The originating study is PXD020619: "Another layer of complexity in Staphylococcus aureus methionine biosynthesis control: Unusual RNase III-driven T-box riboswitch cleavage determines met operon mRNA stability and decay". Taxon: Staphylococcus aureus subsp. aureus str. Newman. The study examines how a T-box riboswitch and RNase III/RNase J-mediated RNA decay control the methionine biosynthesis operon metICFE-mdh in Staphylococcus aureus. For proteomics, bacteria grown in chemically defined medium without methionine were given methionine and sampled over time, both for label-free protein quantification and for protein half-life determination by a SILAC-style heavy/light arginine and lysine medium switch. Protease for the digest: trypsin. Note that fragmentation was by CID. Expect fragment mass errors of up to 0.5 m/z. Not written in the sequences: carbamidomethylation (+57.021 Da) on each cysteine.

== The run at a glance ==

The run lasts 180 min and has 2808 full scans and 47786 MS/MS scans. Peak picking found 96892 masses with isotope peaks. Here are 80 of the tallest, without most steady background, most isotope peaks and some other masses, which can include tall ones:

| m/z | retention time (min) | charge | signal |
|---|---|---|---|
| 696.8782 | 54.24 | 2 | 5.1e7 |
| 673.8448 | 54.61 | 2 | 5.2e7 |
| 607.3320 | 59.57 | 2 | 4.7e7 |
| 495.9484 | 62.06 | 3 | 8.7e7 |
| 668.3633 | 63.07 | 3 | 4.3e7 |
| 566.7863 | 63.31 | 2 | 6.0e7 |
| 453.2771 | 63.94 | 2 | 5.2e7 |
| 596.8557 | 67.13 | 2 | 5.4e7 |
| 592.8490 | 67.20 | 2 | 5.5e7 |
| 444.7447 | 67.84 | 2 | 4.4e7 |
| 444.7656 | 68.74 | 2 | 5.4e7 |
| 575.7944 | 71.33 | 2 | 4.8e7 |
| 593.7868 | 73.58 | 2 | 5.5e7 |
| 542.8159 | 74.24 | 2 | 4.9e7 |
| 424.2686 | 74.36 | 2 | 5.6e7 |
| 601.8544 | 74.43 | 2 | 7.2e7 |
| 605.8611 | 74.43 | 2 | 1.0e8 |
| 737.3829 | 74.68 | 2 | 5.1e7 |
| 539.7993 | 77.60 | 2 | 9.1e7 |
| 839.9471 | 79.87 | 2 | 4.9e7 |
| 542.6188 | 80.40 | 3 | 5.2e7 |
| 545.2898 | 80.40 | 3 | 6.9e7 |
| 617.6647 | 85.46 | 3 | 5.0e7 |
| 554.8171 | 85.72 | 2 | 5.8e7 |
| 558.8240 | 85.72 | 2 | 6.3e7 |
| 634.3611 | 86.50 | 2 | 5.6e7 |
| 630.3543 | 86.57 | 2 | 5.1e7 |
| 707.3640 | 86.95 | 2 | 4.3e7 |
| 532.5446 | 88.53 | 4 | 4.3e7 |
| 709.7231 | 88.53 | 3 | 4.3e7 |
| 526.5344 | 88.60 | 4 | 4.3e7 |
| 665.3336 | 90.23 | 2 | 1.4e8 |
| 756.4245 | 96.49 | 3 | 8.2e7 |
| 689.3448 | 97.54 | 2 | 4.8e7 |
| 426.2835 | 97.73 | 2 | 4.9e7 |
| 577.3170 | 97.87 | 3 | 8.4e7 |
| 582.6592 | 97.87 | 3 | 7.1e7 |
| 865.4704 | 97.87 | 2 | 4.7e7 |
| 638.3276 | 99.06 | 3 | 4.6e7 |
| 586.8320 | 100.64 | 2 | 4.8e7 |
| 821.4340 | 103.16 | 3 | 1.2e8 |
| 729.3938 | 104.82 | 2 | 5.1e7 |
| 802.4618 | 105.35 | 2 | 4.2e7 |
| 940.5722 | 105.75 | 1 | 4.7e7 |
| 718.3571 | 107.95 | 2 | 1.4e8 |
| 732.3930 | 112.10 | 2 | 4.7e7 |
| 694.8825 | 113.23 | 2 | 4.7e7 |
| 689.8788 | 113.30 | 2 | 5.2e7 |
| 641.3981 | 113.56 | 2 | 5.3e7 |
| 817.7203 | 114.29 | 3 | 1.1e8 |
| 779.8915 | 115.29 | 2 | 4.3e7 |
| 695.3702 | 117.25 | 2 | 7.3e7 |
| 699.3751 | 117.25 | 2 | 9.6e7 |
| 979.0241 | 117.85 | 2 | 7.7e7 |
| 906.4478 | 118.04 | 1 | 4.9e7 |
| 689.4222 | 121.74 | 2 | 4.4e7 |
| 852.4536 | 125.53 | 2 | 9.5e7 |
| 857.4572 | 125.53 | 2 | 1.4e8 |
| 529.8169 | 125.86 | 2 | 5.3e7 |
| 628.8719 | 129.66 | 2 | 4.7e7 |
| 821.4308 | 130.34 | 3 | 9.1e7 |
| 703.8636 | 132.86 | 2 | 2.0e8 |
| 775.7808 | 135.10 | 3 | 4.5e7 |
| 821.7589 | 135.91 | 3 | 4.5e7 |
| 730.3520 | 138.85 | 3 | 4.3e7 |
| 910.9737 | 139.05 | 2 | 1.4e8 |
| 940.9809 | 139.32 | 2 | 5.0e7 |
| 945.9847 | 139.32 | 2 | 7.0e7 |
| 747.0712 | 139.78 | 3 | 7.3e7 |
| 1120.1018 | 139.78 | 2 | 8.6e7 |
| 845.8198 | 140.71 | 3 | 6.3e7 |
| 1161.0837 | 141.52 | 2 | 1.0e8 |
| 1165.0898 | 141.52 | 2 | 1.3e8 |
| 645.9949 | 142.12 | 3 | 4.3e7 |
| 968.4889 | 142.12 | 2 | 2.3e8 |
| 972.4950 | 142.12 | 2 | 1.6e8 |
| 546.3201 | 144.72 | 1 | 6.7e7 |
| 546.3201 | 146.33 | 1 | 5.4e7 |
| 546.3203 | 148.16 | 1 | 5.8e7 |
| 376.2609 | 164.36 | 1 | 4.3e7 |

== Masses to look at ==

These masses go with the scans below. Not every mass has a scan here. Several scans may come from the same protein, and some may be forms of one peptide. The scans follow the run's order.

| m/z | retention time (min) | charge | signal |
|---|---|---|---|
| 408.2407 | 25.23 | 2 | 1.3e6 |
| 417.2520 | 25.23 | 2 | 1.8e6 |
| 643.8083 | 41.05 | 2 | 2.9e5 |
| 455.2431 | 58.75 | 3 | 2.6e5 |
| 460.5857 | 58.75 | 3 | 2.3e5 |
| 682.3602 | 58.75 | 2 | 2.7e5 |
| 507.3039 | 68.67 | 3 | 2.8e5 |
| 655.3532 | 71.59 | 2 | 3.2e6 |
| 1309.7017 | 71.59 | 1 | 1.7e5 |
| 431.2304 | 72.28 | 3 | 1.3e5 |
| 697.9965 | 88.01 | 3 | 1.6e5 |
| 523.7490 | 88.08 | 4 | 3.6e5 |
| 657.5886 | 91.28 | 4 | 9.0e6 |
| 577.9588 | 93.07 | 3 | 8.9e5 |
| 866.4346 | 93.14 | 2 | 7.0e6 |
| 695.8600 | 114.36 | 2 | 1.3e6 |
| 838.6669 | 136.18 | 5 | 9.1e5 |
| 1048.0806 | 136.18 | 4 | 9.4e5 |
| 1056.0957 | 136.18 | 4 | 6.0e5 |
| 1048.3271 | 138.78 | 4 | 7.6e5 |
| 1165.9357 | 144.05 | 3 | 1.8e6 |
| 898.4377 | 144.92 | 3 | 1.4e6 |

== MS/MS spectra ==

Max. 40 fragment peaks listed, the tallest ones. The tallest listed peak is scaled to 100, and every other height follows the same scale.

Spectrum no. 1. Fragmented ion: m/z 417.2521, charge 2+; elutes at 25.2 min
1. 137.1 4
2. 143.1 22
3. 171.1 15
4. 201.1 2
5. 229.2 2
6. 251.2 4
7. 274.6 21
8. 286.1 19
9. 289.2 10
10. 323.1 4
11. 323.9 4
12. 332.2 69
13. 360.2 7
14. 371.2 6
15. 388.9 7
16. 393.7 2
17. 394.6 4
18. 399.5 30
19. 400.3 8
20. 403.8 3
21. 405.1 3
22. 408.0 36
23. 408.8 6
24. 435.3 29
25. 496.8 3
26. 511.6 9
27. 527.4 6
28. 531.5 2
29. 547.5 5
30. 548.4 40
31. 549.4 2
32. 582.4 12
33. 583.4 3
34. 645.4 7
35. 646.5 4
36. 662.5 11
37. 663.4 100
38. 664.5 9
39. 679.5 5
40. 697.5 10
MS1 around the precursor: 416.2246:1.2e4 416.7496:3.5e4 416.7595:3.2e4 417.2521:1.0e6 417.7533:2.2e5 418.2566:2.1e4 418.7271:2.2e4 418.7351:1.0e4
Putative peptide: GIDINR(+10)K(+8)
Confidence: 0.98
Source protein: Large ribosomal subunit protein bL20 (rplT, A6QHL2)
Fragment assignments: 137.1 = y1-H2O, 143.1 = a2, 171.1 = b2, 274.6 = y4++, 286.1 = b3, 332.2 = y5++, 371.2 = a4, 388.9 = y6++, 408.0 = parent-H2O++, 435.3 = y3, 548.4 = y4, 549.4 = y4 M+1, 645.4 = y5-H2O, 662.5 = b6-NH3, 663.4 = y5, 664.5 = y5 M+1, 679.5 = b6

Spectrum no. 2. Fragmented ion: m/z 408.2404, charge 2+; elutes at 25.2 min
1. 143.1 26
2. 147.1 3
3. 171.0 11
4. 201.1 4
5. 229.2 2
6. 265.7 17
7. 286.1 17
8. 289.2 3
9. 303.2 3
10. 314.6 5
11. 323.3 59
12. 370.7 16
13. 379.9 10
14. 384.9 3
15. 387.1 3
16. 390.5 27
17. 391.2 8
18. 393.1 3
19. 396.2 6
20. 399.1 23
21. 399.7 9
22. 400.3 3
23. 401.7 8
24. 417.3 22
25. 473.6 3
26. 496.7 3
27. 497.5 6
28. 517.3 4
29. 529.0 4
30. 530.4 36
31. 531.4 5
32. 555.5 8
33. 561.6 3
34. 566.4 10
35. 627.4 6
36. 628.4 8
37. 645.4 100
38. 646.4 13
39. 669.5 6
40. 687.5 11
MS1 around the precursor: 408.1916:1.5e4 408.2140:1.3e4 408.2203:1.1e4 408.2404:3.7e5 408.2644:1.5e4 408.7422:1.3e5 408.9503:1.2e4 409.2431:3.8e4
Against scan 1, the neutral mass is about 18.02 Da lighter. Recurring here: that scan's b2 and b3. Moved by the same mass, divided by the ion's charge: that scan's y3 to 417.3, y4 to 530.4, y4++ to 265.7, y5 to 645.4, y5++ to 323.3.
Putative peptide: GIDINRK
Confidence: 0.98
Source protein: Large ribosomal subunit protein bL20 (rplT, A6QHL2)
Fragment assignments: 143.1 = a2, 147.1 = y1, 171.0 = b2, 265.7 = y4++, 286.1 = b3, 303.2 = y2, 323.3 = y5++, 370.7 = y6-H2O++, 379.9 = y6++, 417.3 = y3, 530.4 = y4, 531.4 = y4 M+1, 627.4 = y5-H2O, 628.4 = y5-NH3, 645.4 = y5, 646.4 = y5 M+1, 669.5 = b6

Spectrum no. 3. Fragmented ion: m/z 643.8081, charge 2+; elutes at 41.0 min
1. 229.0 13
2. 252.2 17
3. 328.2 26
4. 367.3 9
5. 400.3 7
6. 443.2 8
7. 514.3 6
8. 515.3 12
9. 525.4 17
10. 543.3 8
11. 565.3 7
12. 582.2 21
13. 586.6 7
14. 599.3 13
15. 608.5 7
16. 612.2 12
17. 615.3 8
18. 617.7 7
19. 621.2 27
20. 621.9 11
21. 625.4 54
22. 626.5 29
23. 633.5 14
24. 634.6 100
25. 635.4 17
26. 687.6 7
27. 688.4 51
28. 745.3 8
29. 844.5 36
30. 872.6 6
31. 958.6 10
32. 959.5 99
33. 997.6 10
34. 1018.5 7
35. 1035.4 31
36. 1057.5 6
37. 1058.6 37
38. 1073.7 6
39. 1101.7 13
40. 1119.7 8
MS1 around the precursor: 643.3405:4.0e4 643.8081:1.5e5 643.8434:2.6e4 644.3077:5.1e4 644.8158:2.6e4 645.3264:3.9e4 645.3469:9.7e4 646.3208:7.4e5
Putative peptide: NNVDGVYSADPK(+8)
Confidence: 0.99
Source protein: Uridylate kinase (pyrH, A6QGF8)
Fragment assignments: 229.0 = b2, 252.2 = y2, 328.2 = b3, 367.3 = y3, 443.2 = b4, 525.4 = y5, 599.3 = b6, 634.6 = parent-H2O++, 688.4 = y6, 745.3 = b7-NH3, 844.5 = y8, 959.5 = y9, 1018.5 = b10-NH3, 1035.4 = b10, 1058.6 = y10

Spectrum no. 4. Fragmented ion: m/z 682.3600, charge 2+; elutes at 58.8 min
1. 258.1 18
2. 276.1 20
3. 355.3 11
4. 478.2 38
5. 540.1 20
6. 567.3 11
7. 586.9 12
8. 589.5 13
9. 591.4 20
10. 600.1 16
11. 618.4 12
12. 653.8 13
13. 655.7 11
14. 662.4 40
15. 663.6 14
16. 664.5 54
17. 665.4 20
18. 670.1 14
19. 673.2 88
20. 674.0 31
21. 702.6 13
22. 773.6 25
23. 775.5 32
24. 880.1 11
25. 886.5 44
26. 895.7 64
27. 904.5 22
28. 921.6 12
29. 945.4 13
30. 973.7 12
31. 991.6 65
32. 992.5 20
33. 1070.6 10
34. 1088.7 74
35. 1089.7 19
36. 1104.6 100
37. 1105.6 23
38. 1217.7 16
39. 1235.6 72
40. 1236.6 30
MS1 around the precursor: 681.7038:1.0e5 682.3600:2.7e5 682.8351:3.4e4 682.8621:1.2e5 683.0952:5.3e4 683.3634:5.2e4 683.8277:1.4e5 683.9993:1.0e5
Putative peptide: KMLSEIAISDEK
Confidence: 0.99
Source protein: Large ribosomal subunit protein bL20 (rplT, A6QHL2)
Fragment assignments: 258.1 = y2-H2O, 276.1 = y2, 355.3 = b3-H2O, 478.2 = y4, 589.5 = b5, 591.4 = y5, 618.4 = y11++, 662.4 = y6, 663.6 = y6 M+1, 673.2 = parent-H2O++, 702.6 = b6, 773.6 = b7, 775.5 = y7, 886.5 = b8, 904.5 = y8, 973.7 = b9, 991.6 = y9, 992.5 = y9 M+1, 1070.6 = b10-H2O, 1088.7 = b10, 1089.7 = b10 M+1, 1104.6 = y10, 1105.6 = y10 M+1, 1217.7 = b11, 1235.6 = y11, 1236.6 = y11 M+1

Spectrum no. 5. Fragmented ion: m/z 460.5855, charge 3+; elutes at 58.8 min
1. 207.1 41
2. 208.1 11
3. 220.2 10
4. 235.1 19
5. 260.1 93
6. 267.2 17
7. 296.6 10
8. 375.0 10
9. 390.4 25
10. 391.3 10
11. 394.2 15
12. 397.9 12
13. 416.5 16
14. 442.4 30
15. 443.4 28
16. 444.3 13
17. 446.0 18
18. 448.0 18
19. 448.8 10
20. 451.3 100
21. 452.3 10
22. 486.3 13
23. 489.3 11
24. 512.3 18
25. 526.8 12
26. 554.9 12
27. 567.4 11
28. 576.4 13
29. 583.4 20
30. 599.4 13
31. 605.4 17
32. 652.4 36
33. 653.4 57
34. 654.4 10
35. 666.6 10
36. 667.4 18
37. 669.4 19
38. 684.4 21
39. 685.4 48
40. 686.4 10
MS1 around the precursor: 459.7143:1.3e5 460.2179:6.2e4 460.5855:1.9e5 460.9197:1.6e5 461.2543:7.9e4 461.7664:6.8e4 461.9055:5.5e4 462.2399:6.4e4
Putative peptide: no confident match

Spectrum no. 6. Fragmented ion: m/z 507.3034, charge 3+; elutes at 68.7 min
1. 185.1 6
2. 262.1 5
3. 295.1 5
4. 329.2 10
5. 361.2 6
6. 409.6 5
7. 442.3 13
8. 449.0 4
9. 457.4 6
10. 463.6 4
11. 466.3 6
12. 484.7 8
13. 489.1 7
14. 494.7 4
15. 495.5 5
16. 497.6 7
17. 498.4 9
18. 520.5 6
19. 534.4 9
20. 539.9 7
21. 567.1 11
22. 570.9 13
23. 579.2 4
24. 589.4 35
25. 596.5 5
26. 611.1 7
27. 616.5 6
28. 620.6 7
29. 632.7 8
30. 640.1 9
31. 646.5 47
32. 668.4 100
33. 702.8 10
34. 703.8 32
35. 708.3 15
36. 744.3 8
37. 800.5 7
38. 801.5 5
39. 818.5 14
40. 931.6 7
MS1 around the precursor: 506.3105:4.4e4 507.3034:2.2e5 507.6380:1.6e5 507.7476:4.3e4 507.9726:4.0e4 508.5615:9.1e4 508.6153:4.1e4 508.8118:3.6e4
Putative peptide: IAATK(+8)PEVIFISGR(+10)
Confidence: 0.99
Source protein: Ferrichrome ABC transporter lipoprotein (NWMN_0705, A0A0H3KF36)
Fragment assignments: 329.2 = y3, 442.3 = y4, 539.9 = b10++, 589.4 = y5, 596.5 = b11++, 640.1 = b12++, 668.4 = y12++ or b13++, 703.8 = y13++, 800.5 = b8-H2O, 818.5 = b8, 931.6 = b9

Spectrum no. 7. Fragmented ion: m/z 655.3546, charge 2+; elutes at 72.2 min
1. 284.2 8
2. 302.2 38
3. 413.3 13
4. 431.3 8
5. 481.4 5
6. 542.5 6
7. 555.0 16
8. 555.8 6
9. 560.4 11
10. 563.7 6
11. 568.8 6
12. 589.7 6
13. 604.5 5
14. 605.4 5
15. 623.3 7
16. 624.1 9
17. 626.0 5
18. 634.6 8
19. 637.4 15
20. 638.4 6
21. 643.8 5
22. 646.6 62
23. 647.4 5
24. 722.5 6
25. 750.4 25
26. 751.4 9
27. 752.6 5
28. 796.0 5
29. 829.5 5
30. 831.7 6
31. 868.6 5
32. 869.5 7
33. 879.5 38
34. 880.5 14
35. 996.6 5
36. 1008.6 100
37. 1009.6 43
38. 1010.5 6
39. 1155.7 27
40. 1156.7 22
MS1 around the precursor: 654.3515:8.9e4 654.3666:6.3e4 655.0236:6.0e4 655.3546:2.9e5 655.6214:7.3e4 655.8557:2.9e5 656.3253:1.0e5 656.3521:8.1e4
Putative peptide: R(+10)WQGLVEEFK(+8)
Confidence: 0.99
Source protein: Threonine synthase (thrC, A0A0H3KG89)
Fragment assignments: 284.2 = y2-H2O, 302.2 = y2, 413.3 = y3-H2O, 431.3 = y3, 481.4 = b3, 560.4 = y4, 623.3 = a5, 646.6 = parent-H2O++, 722.5 = a6, 750.4 = b6, 751.4 = b6 M+1, 829.5 = y7, 879.5 = b7, 880.5 = b7 M+1, 1008.6 = b8, 1009.6 = b8 M+1, 1155.7 = b9, 1156.7 = b9 M+1

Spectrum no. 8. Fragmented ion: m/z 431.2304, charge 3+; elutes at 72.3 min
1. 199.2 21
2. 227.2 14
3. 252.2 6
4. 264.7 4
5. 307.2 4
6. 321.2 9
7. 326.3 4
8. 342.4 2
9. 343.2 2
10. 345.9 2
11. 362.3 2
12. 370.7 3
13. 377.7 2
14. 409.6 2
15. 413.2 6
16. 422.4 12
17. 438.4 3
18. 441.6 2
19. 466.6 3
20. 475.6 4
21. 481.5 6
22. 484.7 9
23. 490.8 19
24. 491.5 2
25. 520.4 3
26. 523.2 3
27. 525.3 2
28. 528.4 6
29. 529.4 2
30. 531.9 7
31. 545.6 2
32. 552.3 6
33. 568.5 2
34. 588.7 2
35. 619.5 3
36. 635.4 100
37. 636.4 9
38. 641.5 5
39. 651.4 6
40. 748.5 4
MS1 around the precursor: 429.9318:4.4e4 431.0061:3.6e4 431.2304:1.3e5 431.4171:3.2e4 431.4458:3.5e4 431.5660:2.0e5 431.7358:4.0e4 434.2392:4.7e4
Putative peptide: RWQGLVEEFK
Confidence: 0.95
Source protein: Threonine synthase (thrC, A0A0H3KG89)
Fragment assignments: 227.2 = b3-H2O++, 321.2 = b5++, 475.6 = y8++, 490.8 = b8-H2O++, 528.4 = b4, 529.4 = b4 M+1, 552.3 = y4, 568.5 = y9++, 641.5 = b5, 651.4 = y5

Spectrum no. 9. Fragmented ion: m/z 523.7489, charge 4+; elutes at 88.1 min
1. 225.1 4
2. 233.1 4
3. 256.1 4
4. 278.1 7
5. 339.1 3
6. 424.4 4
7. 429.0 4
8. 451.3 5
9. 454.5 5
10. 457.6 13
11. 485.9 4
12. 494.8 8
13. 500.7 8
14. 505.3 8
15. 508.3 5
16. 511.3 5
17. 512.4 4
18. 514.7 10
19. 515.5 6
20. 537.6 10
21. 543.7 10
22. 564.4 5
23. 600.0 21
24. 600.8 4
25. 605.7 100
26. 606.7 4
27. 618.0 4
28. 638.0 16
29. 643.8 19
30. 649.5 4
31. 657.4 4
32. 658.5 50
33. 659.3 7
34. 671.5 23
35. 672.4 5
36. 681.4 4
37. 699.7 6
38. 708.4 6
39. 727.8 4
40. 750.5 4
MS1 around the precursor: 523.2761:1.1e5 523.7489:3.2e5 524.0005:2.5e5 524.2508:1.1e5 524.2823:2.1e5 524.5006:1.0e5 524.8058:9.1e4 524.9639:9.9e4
Putative peptide: YNWEEVHQEAEILEHR(+10)
Confidence: 0.99
Source protein: Manganese transport regulator (feoA, A0A0H3K6K5)
Fragment assignments: 278.1 = b2, 451.3 = y3, 457.6 = y11+++, 500.7 = y12+++, 543.7 = b8++ or y13+++, 564.4 = y4, 605.7 = y14+++, 638.0 = y15-H2O+++ or y15-NH3+++, 643.8 = b10++ or y15+++, 708.4 = b11++, 750.5 = y12++

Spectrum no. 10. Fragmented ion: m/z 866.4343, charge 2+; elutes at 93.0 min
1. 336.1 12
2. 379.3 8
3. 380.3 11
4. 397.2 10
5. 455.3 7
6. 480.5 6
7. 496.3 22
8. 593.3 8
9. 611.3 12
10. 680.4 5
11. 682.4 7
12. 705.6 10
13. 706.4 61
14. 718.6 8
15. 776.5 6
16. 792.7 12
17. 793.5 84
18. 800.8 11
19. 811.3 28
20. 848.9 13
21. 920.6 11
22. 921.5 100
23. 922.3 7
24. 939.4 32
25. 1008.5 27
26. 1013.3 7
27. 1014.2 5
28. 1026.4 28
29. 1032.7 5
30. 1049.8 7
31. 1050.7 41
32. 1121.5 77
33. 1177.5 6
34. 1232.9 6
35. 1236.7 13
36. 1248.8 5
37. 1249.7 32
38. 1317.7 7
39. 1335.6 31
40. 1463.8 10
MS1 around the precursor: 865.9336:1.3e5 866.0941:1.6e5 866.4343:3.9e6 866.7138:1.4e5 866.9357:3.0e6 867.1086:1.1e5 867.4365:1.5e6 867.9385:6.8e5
Putative peptide: MFGFQAEGASPIVQNK(+8)
Confidence: 0.99
Source protein: Threonine synthase (thrC, A0A0H3KG89)
Fragment assignments: 336.1 = b3, 379.3 = y3-H2O, 380.3 = y3-NH3, 397.2 = y3, 455.3 = a4, 496.3 = y4, 593.3 = b5-H2O, 611.3 = b5, 682.4 = b6, 706.4 = y6, 718.6 = y14-H2O++, 776.5 = y7-NH3, 793.5 = y7, 800.8 = y15++, 811.3 = b7, 921.5 = y9, 939.4 = b9, 1008.5 = b10-H2O, 1026.4 = b10, 1032.7 = y10-H2O, 1050.7 = y10, 1121.5 = y11, 1236.7 = b12, 1249.7 = y12, 1317.7 = b13-H2O, 1335.6 = b13, 1463.8 = b14

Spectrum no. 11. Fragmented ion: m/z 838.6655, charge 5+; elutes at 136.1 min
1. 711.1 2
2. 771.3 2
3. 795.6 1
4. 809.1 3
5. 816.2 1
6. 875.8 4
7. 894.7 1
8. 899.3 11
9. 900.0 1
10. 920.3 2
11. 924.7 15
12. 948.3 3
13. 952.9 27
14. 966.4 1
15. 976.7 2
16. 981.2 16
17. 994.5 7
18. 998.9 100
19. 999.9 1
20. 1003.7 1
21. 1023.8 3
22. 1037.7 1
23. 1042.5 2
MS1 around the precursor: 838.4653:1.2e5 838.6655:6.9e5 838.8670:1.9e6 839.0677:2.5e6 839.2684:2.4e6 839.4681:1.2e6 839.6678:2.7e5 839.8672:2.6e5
Putative peptide: VVAILTGNGLKDPDTAISLLDNPIKPLPNDKDSIIDYIK
Confidence: 0.90
Source protein: Threonine synthase (thrC, A0A0H3KG89)
Fragment assignments: 875.8 = y23+++, 899.3 = y24+++, 994.5 = b29+++

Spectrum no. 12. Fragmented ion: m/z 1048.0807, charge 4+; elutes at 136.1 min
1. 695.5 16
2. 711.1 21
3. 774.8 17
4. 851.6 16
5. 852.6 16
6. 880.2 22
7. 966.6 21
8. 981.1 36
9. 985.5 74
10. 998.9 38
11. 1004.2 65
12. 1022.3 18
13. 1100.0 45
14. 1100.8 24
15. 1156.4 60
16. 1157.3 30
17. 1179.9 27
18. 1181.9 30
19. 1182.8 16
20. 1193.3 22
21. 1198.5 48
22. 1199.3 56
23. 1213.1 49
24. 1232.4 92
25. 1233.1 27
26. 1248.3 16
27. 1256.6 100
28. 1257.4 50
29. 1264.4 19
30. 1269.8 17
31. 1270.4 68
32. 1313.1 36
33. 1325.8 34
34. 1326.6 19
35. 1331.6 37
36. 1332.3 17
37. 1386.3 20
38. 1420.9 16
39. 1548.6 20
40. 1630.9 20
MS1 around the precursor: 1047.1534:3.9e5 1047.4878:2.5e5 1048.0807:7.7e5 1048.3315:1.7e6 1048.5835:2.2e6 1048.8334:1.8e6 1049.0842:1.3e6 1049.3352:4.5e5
Putative peptide: VVAILTGNGLKDPDTAISLLDNPIKPLPNDKDSIIDYIK
Confidence: 0.90
Source protein: Threonine synthase (thrC, A0A0H3KG89)
Fragment assignments: 711.1 = y12++, 851.6 = y7, 880.2 = y15++, 966.6 = y8, 1100.0 = y19++, 1156.4 = y20++, 1181.9 = b12, 1182.8 = b12 M+1, 1198.5 = y33+++, 1213.1 = y21++, 1232.4 = y34+++, 1256.6 = y22++ or b36+++, 1269.8 = y35+++, 1313.1 = y23++, 1420.9 = y12, 1548.6 = b30++, 1630.9 = y14

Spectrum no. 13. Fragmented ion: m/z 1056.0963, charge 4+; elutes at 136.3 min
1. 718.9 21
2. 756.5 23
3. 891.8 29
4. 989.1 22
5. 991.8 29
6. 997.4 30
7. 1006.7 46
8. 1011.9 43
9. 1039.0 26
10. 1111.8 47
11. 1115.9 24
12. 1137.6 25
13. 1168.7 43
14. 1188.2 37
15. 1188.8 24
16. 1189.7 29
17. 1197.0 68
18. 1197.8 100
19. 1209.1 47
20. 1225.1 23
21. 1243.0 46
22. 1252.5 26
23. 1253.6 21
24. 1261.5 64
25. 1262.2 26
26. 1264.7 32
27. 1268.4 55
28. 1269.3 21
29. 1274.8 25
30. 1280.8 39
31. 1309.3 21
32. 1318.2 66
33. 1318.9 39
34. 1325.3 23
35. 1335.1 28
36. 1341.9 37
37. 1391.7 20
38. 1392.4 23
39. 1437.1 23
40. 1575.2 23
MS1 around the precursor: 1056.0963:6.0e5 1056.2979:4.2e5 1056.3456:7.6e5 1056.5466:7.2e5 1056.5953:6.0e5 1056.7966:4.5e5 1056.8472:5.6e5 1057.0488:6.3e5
Putative peptide: VVAILTGNGLK(+8)DPDTAISLLDNPIK(+8)PLPNDK(+8)DSIIDYIK(+8)
Confidence: 0.90
Source protein: Threonine synthase (thrC, A0A0H3KG89)
Fragment assignments: 718.9 = y12++, 891.8 = b26+++ or y15++, 991.8 = b20-H2O++, 997.4 = y17++, 1011.9 = y27+++, 1111.8 = y19++, 1189.7 = b12, 1209.1 = y33+++, 1225.1 = y21++, 1243.0 = y34+++, 1264.7 = b36+++, 1268.4 = y22++, 1318.2 = y36+++, 1318.9 = b37+++, 1341.9 = y37+++

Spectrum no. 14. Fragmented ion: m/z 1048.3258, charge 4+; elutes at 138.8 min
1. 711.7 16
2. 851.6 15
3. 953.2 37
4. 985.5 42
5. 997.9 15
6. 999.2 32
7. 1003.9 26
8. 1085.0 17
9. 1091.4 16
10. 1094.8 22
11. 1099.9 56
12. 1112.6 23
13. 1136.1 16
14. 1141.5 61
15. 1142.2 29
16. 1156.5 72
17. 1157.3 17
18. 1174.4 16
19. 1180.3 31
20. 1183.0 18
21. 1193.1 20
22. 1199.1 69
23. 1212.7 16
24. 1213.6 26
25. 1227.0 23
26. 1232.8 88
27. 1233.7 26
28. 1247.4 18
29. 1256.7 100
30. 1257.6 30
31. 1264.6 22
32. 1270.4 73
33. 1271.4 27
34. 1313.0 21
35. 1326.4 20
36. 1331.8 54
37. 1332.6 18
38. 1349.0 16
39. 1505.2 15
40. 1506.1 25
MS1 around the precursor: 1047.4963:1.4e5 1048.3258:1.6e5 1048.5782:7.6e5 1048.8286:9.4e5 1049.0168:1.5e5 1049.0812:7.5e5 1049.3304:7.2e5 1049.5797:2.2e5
Compared with scan 12, the neutral mass is about 0.98 Da heavier. The peaks in common include scan 12's y7, y19++, y20++, y21++, y23++ and y34+++.
Putative peptide: VVAILTGNGLKDPDTAISLLDNPIKPLPN(deam)DKDSIIDYIK
Confidence: 0.65
Not ruled out: VVAILTGNGLKDPDTAISLLDN(deam)PIKPLPNDKDSIIDYIK 0.10
These differ only in where the modification sits.
Source protein: Threonine synthase (thrC, A0A0H3KG89), if the peptide is right
Fragment assignments (top candidate): 711.7 = y12++, 851.6 = y7, 985.5 = y17++, 1003.9 = y27+++, 1085.0 = y29+++, 1094.8 = y9, 1099.9 = y19++, 1156.5 = y20++, 1199.1 = y33+++, 1213.6 = y21++, 1232.8 = y34+++, 1256.7 = y22++, 1270.4 = y35+++, 1313.0 = y23++, 1331.8 = y37+++, 1349.0 = y24++ or b38+++, 1505.2 = y27++

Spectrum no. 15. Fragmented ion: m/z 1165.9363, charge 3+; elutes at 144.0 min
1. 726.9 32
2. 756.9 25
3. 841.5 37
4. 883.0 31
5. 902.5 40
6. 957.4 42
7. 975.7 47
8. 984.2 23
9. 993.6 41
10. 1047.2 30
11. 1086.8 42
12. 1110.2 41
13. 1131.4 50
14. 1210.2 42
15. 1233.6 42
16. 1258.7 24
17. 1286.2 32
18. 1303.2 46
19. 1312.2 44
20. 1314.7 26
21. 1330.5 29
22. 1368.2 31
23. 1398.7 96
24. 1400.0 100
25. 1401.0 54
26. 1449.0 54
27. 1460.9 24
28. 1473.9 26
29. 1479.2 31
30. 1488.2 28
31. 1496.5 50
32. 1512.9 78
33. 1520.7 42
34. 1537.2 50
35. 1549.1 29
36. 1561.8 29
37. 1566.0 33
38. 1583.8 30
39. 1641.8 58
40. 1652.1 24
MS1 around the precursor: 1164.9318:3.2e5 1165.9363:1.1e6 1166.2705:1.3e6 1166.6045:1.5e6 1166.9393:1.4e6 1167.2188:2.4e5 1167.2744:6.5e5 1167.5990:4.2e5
Putative peptide: TGSFEIVQQLDGEAPDILAIPVGNAGNITAYWK(+8)
Confidence: 0.25
Not ruled out: INQHELEEYYNILNEKNGYVIVKPEYRK 0.05
The evidence is split between these peptides.
Source protein: Threonine synthase (thrC, A0A0H3KG89), if the peptide is right
Fragment assignments (top candidate): 957.4 = b18++, 984.2 = b19-H2O++, 1258.7 = b12-NH3, 1398.7 = y13, 1488.2 = y28++ or b30-H2O++

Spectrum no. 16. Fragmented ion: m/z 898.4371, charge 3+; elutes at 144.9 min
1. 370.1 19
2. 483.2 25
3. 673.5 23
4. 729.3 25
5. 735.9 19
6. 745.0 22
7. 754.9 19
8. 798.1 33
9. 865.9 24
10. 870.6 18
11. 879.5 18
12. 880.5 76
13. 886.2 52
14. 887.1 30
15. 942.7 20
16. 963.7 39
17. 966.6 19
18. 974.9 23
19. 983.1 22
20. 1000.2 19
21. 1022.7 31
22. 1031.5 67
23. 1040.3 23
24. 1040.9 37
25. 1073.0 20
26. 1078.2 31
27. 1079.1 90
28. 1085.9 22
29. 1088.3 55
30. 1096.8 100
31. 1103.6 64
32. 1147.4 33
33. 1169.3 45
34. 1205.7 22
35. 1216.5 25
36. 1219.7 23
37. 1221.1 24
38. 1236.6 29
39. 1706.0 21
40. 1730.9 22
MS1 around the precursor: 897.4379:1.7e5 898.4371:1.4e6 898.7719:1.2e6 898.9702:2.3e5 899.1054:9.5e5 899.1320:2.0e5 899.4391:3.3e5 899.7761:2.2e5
Putative peptide: ESNGLIDSVTDDEILEAYQLMTTK(+8)
Confidence: 0.60
Source protein: Threonine synthase (thrC, A0A0H3KG89), if the peptide is right
Fragment assignments: 370.1 = b4-H2O, 483.2 = b5-H2O, 729.3 = y6 or b7, 735.9 = b14-H2O++, 745.0 = b14++, 865.9 = b16++, 963.7 = y8, 983.1 = y17++ or b18++, 1031.5 = y18-H2O++, 1040.9 = y18++, 1096.8 = y19++, 1103.6 = b20++, 1169.3 = b21++, 1205.7 = y10, 1219.7 = b22++, 1730.9 = b16

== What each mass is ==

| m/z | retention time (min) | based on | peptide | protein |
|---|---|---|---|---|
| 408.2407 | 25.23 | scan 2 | GIDINRK | rplT |
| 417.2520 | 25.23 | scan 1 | GIDINR(+10)K(+8) | rplT |
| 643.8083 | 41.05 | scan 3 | NNVDGVYSADPK(+8) | pyrH |
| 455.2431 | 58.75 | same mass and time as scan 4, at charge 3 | KMLSEIAISDEK | rplT |
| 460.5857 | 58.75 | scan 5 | not assigned | - |
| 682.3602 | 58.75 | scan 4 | KMLSEIAISDEK | rplT |
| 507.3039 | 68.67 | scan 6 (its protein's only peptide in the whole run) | IAATK(+8)PEVIFISGR(+10) | Ferrichrome ABC transporter lipoprotein (A0A0H3KF36) (rests on one peptide) |
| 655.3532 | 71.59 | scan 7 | R(+10)WQGLVEEFK(+8) | thrC |
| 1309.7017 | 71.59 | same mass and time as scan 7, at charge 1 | R(+10)WQGLVEEFK(+8) | thrC |
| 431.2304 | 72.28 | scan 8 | RWQGLVEEFK | thrC |
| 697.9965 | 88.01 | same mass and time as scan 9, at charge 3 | YNWEEVHQEAEILEHR(+10) | feoA |
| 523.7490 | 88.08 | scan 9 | YNWEEVHQEAEILEHR(+10) | feoA |
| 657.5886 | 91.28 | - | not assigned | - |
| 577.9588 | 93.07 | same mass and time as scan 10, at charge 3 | MFGFQAEGASPIVQNK(+8) | thrC |
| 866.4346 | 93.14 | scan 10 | MFGFQAEGASPIVQNK(+8) | thrC |
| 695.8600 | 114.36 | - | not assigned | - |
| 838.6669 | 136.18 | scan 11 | VVAILTGNGLKDPDTAISLLDNPIKPLPNDKDSIIDYIK | thrC |
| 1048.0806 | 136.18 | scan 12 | VVAILTGNGLKDPDTAISLLDNPIKPLPNDKDSIIDYIK | thrC |
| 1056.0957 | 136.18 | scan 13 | VVAILTGNGLK(+8)DPDTAISLLDNPIK(+8)PLPNDK(+8)DSIIDYIK(+8) | thrC |
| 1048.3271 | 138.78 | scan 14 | VVAILTGNGLKDPDTAISLLDNPIKPLPN(deam)DKDSIIDYIK (uncertain) | thrC, if the peptide is right |
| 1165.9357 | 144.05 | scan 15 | TGSFEIVQQLDGEAPDILAIPVGNAGNITAYWK(+8) (only a guess) | thrC, if the peptide is right |
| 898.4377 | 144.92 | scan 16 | ESNGLIDSVTDDEILEAYQLMTTK(+8) (uncertain) | thrC, if the peptide is right |

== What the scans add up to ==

- Scans 1, 2 and 4: 2 peptides of Large ribosomal subunit protein bL20 (rplT, A6QHL2). These scans cover residues 87-104 of its 118 residues.
- Scans 7, 8, 10, 11, 12 and 13: 3 peptides of Threonine synthase (thrC, A0A0H3KG89). These scans cover residues 3-12, 214-229 and 312-350 of its 353 residues. Scans 14, 15 and 16 may belong here too.